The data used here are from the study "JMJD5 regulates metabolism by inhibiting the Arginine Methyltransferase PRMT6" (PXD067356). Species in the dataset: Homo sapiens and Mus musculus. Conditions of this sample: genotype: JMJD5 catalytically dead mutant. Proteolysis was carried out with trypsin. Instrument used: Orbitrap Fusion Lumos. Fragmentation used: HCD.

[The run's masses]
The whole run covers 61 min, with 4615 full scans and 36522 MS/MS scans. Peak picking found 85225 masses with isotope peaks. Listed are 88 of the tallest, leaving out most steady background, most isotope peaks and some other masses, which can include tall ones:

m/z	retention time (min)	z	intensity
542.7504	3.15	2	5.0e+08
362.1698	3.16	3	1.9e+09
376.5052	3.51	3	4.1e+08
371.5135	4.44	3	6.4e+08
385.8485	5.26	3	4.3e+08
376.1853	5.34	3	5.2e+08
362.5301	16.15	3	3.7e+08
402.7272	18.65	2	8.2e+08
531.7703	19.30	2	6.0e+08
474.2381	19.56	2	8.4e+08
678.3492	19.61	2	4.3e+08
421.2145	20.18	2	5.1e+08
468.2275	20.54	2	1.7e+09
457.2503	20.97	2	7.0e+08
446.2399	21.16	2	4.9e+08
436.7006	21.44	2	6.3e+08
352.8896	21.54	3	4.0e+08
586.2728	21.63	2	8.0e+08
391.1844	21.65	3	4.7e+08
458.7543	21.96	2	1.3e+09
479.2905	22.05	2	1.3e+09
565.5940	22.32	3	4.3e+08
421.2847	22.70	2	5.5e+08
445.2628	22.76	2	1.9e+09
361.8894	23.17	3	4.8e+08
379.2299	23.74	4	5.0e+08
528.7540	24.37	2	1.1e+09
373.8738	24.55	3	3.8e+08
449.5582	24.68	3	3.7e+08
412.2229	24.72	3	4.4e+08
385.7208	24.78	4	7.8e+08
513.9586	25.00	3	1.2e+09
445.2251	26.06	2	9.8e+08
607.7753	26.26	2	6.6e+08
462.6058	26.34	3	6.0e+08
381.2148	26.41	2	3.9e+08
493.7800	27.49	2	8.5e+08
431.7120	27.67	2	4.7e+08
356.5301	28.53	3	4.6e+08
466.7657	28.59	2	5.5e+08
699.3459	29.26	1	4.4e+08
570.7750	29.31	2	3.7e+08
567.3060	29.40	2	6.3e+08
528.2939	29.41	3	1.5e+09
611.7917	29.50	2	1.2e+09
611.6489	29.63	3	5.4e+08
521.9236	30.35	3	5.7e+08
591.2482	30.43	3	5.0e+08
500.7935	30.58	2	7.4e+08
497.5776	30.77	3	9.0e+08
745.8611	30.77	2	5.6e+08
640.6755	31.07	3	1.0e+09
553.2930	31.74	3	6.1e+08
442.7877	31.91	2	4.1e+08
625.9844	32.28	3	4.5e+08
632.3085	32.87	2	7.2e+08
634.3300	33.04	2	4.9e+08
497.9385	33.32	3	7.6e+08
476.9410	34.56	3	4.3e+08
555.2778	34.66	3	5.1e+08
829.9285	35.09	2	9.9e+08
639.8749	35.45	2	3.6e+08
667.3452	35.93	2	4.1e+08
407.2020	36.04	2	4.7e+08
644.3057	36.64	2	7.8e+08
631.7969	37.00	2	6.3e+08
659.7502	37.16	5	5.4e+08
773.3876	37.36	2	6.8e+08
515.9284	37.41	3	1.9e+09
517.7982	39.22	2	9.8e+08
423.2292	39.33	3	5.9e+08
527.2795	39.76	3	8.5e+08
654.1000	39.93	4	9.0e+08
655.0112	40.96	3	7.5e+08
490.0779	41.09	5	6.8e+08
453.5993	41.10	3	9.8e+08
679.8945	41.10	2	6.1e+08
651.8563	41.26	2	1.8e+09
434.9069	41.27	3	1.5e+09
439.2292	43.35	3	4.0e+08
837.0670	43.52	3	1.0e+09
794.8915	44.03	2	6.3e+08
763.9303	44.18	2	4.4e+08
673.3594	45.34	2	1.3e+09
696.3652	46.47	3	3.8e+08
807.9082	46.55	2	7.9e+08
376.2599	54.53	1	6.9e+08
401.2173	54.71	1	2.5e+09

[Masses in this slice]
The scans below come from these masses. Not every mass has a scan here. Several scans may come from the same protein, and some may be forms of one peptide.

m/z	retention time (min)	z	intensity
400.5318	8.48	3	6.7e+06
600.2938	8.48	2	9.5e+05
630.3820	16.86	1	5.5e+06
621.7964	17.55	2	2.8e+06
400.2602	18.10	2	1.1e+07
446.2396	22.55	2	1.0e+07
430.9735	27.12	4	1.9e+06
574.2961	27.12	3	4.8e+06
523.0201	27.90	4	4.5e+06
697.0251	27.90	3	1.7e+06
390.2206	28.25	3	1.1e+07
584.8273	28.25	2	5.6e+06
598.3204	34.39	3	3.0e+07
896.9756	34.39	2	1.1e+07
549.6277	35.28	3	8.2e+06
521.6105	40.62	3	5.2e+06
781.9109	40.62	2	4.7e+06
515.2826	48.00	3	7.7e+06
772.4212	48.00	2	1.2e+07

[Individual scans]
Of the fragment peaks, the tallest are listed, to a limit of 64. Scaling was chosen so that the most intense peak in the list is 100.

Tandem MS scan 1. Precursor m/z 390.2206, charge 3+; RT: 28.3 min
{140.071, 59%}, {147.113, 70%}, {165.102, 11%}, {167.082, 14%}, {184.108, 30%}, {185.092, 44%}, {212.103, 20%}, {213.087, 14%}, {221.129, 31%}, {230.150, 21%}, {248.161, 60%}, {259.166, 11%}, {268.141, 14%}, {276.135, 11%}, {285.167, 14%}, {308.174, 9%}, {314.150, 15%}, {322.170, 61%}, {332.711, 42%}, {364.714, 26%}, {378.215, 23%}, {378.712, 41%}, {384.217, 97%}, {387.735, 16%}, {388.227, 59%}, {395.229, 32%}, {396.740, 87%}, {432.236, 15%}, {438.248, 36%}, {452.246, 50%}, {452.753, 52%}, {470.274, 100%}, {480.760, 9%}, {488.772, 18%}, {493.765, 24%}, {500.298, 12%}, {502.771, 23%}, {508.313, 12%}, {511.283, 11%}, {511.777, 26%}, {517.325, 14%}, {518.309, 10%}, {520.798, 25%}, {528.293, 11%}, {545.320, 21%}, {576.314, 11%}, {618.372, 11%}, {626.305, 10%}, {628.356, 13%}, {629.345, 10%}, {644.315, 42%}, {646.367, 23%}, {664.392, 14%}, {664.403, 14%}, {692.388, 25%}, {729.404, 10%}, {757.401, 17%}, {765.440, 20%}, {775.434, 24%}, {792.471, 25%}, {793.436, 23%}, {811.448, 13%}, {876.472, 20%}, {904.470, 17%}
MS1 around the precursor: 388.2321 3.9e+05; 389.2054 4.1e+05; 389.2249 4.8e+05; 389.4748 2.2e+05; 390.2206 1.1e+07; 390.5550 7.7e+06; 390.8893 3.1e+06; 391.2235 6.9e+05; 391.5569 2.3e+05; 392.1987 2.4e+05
Ranked matches:
1. QTFQRIFTK: very strong
Source protein: Protein transport protein Sec23B (SEC23B, Q15437)
What each peak is: 147.113 [y1], 248.161 [y2], 395.229 [y3], 508.313 [y4], 332.711 [y5^2], 792.471 [y6], 396.740 [y6^2], 470.274 [y7^2], 520.798 [y8^2], 511.777 [b8^2], 230.150 [y2-18], 387.735 [y6-18^2], 388.227 [y6-17^2], 212.103 [b2-18], 213.087 [b2-17], 644.315 [b5-17], 322.170 [b5-18^2], 757.401 [b6-17], 378.712 [b6-18^2], 904.470 [b7-17], 452.246 [b7-18^2], 502.771 [b8-18^2], 384.217 [precursor-18^3], 276.135 [int(FQ)], 285.167 [int(QR)], 432.236 [int(FQR)], 518.309 [int(RIFT)], 545.320 [int(FQRI)]

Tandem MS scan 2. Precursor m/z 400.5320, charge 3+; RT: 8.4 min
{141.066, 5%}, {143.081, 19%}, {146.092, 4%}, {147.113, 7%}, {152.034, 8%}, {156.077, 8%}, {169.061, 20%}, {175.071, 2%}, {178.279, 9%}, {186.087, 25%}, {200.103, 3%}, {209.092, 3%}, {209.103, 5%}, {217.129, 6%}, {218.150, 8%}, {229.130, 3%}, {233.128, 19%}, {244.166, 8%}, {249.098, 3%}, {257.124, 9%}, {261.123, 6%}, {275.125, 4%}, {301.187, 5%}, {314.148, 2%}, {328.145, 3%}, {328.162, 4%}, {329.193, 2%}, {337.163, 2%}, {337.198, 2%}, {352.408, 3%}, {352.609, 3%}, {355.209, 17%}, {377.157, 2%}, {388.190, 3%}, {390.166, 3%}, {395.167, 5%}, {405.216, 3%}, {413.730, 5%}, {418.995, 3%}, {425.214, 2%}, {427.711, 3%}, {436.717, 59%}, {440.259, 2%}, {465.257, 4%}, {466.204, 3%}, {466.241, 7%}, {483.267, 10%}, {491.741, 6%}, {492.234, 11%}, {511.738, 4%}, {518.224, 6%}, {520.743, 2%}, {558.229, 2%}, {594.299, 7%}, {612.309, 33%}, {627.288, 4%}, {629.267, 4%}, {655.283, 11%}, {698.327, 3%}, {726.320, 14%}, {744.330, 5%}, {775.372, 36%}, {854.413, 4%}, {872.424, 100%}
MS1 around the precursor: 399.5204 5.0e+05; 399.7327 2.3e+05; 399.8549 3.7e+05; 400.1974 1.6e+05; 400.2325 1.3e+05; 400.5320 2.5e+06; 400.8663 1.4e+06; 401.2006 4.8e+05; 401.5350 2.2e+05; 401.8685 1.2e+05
Ranked matches:
1. AAGQPYEQHAK: very strong
Source protein: Cyclin-G-associated kinase (GAK, O14976)
What each peak is: 147.113 [y1], 218.150 [y2], 355.209 [y3], 483.267 [y4], 612.309 [y5], 775.372 [y6], 388.190 [y6^2], 872.424 [y7], 436.717 [y7^2], 143.081 [b2], 200.103 [b3], 328.162 [b4], 425.214 [b5], 337.198 [y3-18], 465.257 [y4-18], 466.241 [y4-17], 594.299 [y5-18], 854.413 [y7-18], 427.711 [y7-18^2], 491.741 [y8-18^2], 492.234 [y8-17^2], 520.743 [y9-17^2], 186.087 [int(GQ)], 209.103 [int(HA)], 233.128 [int(PY-28)], 257.124 [int(AGQ)], 261.123 [int(PY)], 337.163 [int(QHA)], 377.157 [int(EQH-18)], 390.166 [int(PYE)], 395.167 [int(EQH)], 466.204 [int(EQHA)], 518.224 [int(QPYE)], 558.229 [int(YEQH)], 655.283 [int(PYEQH)], 726.320 [int(PYEQHA)]

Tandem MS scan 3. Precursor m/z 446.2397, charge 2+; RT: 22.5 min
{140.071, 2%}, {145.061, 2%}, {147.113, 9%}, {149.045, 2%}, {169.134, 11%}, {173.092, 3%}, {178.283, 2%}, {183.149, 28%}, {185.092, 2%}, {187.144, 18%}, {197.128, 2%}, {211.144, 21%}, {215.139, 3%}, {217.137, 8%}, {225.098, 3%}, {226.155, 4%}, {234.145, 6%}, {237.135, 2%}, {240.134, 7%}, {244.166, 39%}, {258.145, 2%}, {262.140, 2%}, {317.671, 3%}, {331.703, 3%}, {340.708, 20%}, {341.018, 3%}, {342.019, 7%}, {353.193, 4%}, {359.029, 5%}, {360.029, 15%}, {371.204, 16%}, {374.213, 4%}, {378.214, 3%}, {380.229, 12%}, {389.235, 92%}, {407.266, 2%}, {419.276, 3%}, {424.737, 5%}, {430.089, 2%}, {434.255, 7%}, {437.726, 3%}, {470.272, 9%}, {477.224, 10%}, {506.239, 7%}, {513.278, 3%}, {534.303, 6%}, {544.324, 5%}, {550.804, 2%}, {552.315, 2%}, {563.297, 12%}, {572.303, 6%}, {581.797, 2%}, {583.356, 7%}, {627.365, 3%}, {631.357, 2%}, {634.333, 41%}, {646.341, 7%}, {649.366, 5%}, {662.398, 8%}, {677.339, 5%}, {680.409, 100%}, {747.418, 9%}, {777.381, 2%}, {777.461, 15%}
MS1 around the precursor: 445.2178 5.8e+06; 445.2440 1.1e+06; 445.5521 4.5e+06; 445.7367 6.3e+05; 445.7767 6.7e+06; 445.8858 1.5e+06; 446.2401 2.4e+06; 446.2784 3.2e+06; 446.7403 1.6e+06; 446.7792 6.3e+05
Ranked matches:
1. [Carbamyl]-TIAEMRK: strong
Source protein: Cyclin-G-associated kinase (GAK, O14976) (or a close relative)
What each peak is: 147.113 [y1], 434.255 [y3], 563.297 [y4], 634.333 [y5], 317.671 [y5^2], 747.418 [y6], 374.213 [y6^2], 145.061 [b1], 258.145 [b2], 240.134 [b2-18], 437.726 [precursor-17^2]

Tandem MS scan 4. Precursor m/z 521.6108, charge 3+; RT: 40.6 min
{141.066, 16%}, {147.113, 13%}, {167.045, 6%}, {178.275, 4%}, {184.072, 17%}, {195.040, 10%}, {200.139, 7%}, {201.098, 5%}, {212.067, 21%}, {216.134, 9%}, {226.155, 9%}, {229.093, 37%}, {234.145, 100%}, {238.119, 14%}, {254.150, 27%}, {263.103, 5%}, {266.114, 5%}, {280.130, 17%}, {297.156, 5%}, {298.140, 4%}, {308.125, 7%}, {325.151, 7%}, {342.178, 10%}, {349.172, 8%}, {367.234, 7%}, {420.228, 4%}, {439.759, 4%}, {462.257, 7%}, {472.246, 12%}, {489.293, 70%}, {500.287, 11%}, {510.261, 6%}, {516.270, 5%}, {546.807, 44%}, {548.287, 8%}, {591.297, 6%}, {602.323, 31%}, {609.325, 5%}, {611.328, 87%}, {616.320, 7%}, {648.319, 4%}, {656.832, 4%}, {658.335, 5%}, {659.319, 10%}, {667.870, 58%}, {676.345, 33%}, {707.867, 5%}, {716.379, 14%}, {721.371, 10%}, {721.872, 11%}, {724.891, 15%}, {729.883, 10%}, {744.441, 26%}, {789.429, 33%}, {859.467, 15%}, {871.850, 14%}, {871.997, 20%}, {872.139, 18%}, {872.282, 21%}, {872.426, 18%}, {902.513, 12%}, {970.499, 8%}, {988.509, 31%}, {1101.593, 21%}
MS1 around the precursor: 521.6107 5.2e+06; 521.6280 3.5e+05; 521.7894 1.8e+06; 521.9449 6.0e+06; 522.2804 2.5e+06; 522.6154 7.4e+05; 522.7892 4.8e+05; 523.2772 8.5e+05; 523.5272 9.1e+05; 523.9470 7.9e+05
Ranked matches:
1. NNIEDVRLFLDSK: very strong
Source protein: Cyclin-G-associated kinase (GAK, O14976)
What each peak is: 147.113 [y1], 234.145 [y2], 349.172 [y3], 462.257 [y4], 609.325 [y5], 439.759 [y7^2], 489.293 [y8^2], 546.807 [y9^2], 611.328 [y10^2], 667.870 [y11^2], 724.891 [y12^2], 229.093 [b2], 342.178 [b3], 216.134 [y2-18], 602.323 [y10-18^2], 716.379 [y12-17^2], 212.067 [b2-17], 325.151 [b3-17], 656.832 [b11-17^2], 201.098 [a2]

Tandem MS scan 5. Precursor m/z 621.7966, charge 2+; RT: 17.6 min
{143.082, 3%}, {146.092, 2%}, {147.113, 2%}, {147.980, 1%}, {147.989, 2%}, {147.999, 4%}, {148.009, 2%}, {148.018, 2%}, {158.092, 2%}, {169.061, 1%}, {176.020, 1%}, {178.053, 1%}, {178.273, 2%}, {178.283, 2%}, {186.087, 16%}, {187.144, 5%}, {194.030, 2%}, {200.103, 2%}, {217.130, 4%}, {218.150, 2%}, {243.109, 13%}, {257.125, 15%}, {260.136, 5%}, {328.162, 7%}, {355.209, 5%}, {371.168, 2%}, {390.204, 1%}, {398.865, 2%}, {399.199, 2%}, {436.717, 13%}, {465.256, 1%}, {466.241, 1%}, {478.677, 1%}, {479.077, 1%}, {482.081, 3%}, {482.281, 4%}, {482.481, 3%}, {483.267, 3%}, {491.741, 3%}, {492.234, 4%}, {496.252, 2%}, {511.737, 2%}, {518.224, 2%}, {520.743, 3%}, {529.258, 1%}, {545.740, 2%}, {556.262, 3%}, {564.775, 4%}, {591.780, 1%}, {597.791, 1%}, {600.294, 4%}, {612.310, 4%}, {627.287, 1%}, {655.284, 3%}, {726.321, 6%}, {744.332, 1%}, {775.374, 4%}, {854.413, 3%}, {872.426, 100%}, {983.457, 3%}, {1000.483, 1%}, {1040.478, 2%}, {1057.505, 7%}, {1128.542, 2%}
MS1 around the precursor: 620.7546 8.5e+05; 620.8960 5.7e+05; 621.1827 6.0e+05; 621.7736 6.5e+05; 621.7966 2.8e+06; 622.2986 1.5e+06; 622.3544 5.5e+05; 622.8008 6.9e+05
Compared with scan 2, the neutral mass is about 43.00 Da heavier. The peaks in common include that scan's y1, y2, y3, y4, y5, y6, y7 and y7^2. Moved by the same mass: that scan's b2 to 186.087, b3 to 243.109, b4 to 371.168.
Ranked matches:
1. [Carbamyl]-AAGQPYEQHAK: strong
Source protein: Cyclin-G-associated kinase (GAK, O14976)
What each peak is: 147.113 [y1], 218.150 [y2], 355.209 [y3], 483.267 [y4], 612.310 [y5], 775.374 [y6], 872.426 [y7], 436.717 [y7^2], 1000.483 [y8], 1057.505 [y9], 529.258 [y9^2], 1128.542 [y10], 564.775 [y10^2], 186.087 [b2], 243.109 [b3], 371.168 [b4], 465.256 [y4-18], 466.241 [y4-17], 854.413 [y7-18], 983.457 [y8-17], 491.741 [y8-18^2], 492.234 [y8-17^2], 1040.478 [y9-17], 520.743 [y9-17^2], 556.262 [y10-17^2], 158.092 [a2], 257.125 [int(AGQ)], 518.224 [int(QPYE)], 655.284 [int(PYEQH)], 726.321 [int(PYEQHA)]

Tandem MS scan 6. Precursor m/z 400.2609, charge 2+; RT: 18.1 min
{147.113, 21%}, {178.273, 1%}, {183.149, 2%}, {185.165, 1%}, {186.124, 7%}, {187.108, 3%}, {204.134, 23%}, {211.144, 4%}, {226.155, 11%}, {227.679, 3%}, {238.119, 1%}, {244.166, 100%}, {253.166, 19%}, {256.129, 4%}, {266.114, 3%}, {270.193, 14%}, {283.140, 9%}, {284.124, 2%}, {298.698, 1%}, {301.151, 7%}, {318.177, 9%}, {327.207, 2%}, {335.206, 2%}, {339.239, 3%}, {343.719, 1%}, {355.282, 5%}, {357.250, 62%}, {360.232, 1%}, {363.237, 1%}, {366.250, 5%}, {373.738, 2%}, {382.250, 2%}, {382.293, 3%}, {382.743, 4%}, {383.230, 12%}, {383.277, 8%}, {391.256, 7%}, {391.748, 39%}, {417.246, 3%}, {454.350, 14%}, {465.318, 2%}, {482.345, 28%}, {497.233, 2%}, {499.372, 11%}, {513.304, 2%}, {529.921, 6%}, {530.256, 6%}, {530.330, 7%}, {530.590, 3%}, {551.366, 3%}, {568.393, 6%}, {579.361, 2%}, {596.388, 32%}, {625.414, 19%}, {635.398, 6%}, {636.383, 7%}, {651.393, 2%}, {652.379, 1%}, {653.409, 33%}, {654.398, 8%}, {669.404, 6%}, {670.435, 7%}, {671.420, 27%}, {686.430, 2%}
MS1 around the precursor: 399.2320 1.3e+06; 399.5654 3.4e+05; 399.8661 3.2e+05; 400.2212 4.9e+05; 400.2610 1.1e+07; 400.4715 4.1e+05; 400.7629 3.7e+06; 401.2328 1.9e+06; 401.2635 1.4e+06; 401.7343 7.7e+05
Ranked matches:
1. LRIVNGK: very strong
Source protein: Cyclin-G-associated kinase (GAK, O14976) (or a close relative)
What each peak is: 147.113 [y1], 204.134 [y2], 318.177 [y3], 417.246 [y4], 530.330 [y5], 686.430 [y6], 343.719 [y6^2], 270.193 [b2], 383.277 [b3], 482.345 [b4], 596.388 [b5], 298.698 [b5^2], 653.409 [b6], 327.207 [b6^2], 186.124 [y2-18], 187.108 [y2-17], 301.151 [y3-17], 513.304 [y5-17], 669.404 [y6-17], 335.206 [y6-17^2], 253.166 [b2-17], 366.250 [b3-17], 465.318 [b4-17], 579.361 [b5-17], 635.398 [b6-18], 636.383 [b6-17], 355.282 [a3], 454.350 [a4], 568.393 [a5], 625.414 [a6], 391.256 [precursor-18^2], 391.748 [precursor-17^2]

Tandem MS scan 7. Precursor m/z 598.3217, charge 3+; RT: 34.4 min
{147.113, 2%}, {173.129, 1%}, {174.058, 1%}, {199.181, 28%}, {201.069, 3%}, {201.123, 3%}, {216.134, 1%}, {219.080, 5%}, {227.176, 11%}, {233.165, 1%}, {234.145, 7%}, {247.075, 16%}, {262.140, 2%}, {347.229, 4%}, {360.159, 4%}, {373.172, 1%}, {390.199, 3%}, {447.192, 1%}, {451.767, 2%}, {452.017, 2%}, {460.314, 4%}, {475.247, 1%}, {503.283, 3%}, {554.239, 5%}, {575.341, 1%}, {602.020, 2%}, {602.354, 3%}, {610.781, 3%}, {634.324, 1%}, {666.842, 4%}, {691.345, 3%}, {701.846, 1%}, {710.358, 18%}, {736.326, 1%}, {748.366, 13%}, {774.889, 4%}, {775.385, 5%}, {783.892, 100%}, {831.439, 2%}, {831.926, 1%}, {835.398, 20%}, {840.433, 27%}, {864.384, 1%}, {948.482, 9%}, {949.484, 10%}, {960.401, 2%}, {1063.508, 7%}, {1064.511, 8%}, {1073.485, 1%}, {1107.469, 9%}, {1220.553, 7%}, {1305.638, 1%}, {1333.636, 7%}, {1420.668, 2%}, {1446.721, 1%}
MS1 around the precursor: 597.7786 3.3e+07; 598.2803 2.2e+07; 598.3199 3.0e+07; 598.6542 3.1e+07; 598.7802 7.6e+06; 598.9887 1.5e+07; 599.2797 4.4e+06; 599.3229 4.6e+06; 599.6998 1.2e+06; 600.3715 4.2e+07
Ranked matches:
1. ILFSSREEQQDILSK: very strong
Source protein: Cyclin-G-associated kinase (GAK, O14976)
What each peak is: 147.113 [y1], 234.145 [y2], 347.229 [y3], 460.314 [y4], 575.341 [y5], 666.842 [y11^2], 710.358 [y12^2], 783.892 [y13^2], 840.433 [y14^2], 227.176 [b2], 1333.636 [b11], 1446.721 [b12], 216.134 [y2-18], 701.846 [y12-17^2], 774.889 [y13-18^2], 775.385 [y13-17^2], 831.926 [y14-17^2], 199.181 [a2], 1305.638 [a11], 173.129 [int(LS-28)], 201.123 [int(LS)]
Looks chimeric with: MDLSGGMLQDK [z=2] - 247.075 [b2], 262.140 [y2], 360.159 [b3], 390.199 [y3], 447.192 [b4], 503.283 [y4], 634.324 [y5], 691.345 [y6], 748.366 [y7], 835.398 [y8], 948.482 [y9], 1063.508 [y10]

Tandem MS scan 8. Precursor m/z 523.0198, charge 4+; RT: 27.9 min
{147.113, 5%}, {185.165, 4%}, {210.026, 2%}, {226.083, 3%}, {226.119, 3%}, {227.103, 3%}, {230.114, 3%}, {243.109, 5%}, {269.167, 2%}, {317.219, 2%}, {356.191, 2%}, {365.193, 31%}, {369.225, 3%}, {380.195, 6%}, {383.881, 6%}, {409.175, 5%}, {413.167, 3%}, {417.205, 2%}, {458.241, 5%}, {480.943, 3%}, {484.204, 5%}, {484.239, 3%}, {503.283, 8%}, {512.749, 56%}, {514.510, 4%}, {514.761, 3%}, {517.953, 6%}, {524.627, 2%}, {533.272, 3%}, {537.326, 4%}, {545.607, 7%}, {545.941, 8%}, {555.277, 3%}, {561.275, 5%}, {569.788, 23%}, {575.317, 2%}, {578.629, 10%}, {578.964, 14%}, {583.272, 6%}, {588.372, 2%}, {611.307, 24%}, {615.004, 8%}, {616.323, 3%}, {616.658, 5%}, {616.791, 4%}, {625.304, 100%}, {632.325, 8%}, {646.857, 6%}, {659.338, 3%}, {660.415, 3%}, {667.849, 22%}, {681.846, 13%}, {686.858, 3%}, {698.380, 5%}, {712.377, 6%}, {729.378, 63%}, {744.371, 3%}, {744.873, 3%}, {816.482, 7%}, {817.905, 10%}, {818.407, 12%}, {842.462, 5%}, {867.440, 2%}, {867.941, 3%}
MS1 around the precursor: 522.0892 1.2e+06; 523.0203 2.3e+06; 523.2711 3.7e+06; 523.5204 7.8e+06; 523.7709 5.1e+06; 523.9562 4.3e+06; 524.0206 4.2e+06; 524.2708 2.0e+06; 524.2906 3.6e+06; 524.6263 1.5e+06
Ranked matches:
1. NQIVFDNRSYDSLHRPK: strong
Source protein: Protein enabled homolog (ENAH, Q8N8S7)
What each peak is: 147.113 [y1], 537.326 [y4], 269.167 [y4^2], 369.225 [y6^2], 686.858 [y11^2], 458.241 [y11^3], 744.371 [y12^2], 817.905 [y13^2], 545.607 [y13^3], 867.440 [y14^2], 578.629 [y14^3], 616.323 [y15^3], 243.109 [b2], 356.191 [b3], 226.083 [b2-17], 545.941 [y13^3 M+1], 578.964 [y14^3 M+1], 616.658 [y15^3 M+1], 744.873 [y12^2 M+1], 818.407 [y13^2 M+1], 867.941 [y14^2 M+1]

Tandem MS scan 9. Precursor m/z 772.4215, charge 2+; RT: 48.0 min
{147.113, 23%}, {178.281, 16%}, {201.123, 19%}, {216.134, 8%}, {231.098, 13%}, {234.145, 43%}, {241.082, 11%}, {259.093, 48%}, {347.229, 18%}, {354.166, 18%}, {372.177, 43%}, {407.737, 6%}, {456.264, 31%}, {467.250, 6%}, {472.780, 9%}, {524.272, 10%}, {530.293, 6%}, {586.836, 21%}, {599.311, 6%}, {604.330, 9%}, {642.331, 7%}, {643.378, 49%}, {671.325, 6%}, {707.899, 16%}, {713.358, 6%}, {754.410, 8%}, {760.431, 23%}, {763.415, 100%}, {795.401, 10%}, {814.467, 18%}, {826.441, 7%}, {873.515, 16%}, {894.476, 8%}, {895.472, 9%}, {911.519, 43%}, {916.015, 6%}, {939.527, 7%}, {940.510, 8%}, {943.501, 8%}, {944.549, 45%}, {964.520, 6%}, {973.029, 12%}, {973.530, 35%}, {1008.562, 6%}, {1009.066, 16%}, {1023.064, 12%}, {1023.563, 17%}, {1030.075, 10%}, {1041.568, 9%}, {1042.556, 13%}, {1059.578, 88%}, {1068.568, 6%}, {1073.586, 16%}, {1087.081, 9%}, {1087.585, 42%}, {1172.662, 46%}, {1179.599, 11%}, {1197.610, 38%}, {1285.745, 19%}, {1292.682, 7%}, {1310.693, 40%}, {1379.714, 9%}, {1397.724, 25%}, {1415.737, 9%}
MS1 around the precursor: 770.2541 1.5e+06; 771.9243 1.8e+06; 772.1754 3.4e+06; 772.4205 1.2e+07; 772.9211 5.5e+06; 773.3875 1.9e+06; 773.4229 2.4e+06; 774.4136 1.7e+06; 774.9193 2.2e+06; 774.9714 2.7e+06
Ranked matches:
1. EELIDAIRQELSK: very strong
Source protein: Protein enabled homolog (ENAH, Q8N8S7)
What each peak is: 147.113 [y1], 234.145 [y2], 347.229 [y3], 604.330 [y5], 760.431 [y6], 873.515 [y7], 944.549 [y8], 472.780 [y8^2], 1059.578 [y9], 530.293 [y9^2], 1172.662 [y10], 586.836 [y10^2], 1285.745 [y11], 643.378 [y11^2], 707.899 [y12^2], 259.093 [b2], 372.177 [b3], 671.325 [b6], 940.510 [b8], 1068.568 [b9], 1197.610 [b10], 599.311 [b10^2], 1310.693 [b11], 1397.724 [b12], 216.134 [y2-18], 1041.568 [y9-18], 1042.556 [y9-17], 241.082 [b2-18], 354.166 [b3-18], 467.250 [b4-18], 1179.599 [b10-18], 1292.682 [b11-18], 1379.714 [b12-18], 231.098 [a2], 763.415 [precursor-18^2], 201.123 [int(LS)]

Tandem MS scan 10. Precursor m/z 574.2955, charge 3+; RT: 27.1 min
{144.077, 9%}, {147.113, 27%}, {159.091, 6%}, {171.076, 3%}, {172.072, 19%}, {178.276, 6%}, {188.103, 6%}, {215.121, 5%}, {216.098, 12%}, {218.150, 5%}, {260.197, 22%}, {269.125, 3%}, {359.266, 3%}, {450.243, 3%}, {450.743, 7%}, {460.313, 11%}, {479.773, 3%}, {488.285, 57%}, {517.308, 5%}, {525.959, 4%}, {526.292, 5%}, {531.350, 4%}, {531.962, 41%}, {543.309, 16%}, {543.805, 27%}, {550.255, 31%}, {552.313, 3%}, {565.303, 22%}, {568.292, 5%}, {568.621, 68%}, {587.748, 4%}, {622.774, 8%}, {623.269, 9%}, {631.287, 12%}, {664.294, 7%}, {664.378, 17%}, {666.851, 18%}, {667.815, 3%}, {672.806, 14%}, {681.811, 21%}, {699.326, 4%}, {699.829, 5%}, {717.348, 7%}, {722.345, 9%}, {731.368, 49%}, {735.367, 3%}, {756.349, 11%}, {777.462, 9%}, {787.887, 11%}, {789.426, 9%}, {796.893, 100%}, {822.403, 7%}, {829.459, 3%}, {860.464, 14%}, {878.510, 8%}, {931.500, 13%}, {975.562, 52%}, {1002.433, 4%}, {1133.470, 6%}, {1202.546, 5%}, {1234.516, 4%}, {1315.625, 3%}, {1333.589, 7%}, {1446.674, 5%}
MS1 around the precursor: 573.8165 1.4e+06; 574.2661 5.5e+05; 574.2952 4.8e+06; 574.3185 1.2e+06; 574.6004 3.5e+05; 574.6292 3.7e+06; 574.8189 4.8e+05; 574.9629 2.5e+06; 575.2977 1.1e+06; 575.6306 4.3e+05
Ranked matches:
1. KMESRGPLSC[Carbamidomethyl]DTVLK: very strong
Source protein: Cyclin-G-associated kinase (GAK, O14976)
What each peak is: 147.113 [y1], 260.197 [y2], 359.266 [y3], 460.313 [y4], 735.367 [y6], 822.403 [y7], 666.851 [y12^2], 731.368 [y13^2], 796.893 [y14^2], 450.243 [b8^2], 631.287 [b11^2], 681.811 [b12^2], 787.887 [b14^2], 622.774 [b11-17^2], 672.806 [b12-18^2], 722.345 [b13-18^2], 568.292 [precursor-18^3], 568.621 [precursor-17^3]

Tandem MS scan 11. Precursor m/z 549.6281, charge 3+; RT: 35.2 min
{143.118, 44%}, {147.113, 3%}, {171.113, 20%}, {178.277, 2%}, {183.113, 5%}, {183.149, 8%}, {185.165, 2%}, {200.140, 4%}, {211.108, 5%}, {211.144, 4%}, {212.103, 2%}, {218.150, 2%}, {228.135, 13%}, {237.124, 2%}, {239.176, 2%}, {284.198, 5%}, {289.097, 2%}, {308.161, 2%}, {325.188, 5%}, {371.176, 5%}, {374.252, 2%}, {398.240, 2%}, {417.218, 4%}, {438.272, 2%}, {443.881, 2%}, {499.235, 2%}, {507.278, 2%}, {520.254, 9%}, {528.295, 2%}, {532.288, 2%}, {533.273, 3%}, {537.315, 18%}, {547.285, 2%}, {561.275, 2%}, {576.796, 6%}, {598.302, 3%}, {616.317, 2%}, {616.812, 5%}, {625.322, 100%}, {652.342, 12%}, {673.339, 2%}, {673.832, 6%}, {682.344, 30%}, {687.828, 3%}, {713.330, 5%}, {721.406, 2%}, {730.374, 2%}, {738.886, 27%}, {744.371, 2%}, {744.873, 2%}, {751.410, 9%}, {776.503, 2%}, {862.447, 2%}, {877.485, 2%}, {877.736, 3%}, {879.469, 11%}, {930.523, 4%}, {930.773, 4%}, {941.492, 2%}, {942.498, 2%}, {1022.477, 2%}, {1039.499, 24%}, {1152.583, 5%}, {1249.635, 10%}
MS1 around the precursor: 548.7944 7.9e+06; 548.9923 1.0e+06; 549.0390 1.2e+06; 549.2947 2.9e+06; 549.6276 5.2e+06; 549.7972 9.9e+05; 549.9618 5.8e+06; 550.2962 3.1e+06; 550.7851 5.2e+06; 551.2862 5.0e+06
Ranked matches:
1. AVLNPLC[Carbamidomethyl]QVDYRAK: very strong
Source protein: Protein transport protein Sec23B (SEC23B, Q15437) (or a close relative)
What each peak is: 147.113 [y1], 218.150 [y2], 374.252 [y3], 537.315 [y4], 652.342 [y5], 751.410 [y6], 879.469 [y7], 1039.499 [y8], 520.254 [y8^2], 1152.583 [y9], 576.796 [y9^2], 1249.635 [y10], 625.322 [y10^2], 682.344 [y11^2], 738.886 [y12^2], 171.113 [b2], 284.198 [b3], 398.240 [b4], 200.140 [y2-18], 862.447 [y7-17], 1022.477 [y8-17], 616.317 [y10-18^2], 616.812 [y10-17^2], 673.339 [y11-18^2], 673.832 [y11-17^2], 730.374 [y12-17^2], 143.118 [a2], 183.149 [int(PL-28)], 211.144 [int(PL)], 212.103 [int(NP)], 228.135 [int(LN)], 289.097 [int(C[Carbamidomethyl]Q)], 325.188 [int(LNP)], 371.176 [int(PLC[Carbamidomethyl])], 438.272 [int(LNPL)], 499.235 [int(PLC[Carbamidomethyl]Q)], 598.302 [int(PLC[Carbamidomethyl]QV)], 713.330 [int(PLC[Carbamidomethyl]QVD)]

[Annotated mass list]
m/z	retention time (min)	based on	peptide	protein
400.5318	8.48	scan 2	AAGQPYEQHAK	GAK
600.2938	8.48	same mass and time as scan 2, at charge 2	AAGQPYEQHAK	GAK
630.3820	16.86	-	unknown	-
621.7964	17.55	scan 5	[Carbamyl]-AAGQPYEQHAK	GAK
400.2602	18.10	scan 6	LRIVNGK	GAK (or a close relative)
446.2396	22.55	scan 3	[Carbamyl]-TIAEMRK	GAK (or a close relative)
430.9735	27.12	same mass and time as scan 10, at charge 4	KMESRGPLSC[Carbamidomethyl]DTVLK	GAK
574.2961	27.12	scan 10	KMESRGPLSC[Carbamidomethyl]DTVLK	GAK
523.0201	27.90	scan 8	NQIVFDNRSYDSLHRPK	ENAH
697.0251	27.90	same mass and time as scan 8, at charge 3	NQIVFDNRSYDSLHRPK	ENAH
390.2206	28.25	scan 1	QTFQRIFTK	SEC23B
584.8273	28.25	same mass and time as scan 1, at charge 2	QTFQRIFTK	SEC23B
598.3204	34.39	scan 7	ILFSSREEQQDILSK	GAK
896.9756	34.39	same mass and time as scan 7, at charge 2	ILFSSREEQQDILSK	GAK
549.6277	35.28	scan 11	AVLNPLC[Carbamidomethyl]QVDYRAK	SEC23B (or a close relative)
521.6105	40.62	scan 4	NNIEDVRLFLDSK	GAK
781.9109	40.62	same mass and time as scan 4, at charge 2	NNIEDVRLFLDSK	GAK
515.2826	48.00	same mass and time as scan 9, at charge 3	EELIDAIRQELSK	ENAH
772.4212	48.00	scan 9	EELIDAIRQELSK	ENAH

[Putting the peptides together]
- Scans 1 and 11: 2 peptides of Protein transport protein Sec23B (SEC23B, Q15437). These scans cover residues 68-81 and 386-394 of its 767 residues. 1 of the peptides could also come from a close relative.
- Scans 2, 3, 4, 5, 6, 7 and 10: 6 peptides of Cyclin-G-associated kinase (GAK, O14976). These scans cover residues 136-150, 269-275, 433-445, 734-748, 1200-1206 and 1279-1289 of its 1311 residues. 2 of the peptides could also come from a close relative.
- Scans 8 and 9: 2 peptides of Protein enabled homolog (ENAH, Q8N8S7). These scans cover residues 520-536 and 575-587 of its 591 residues.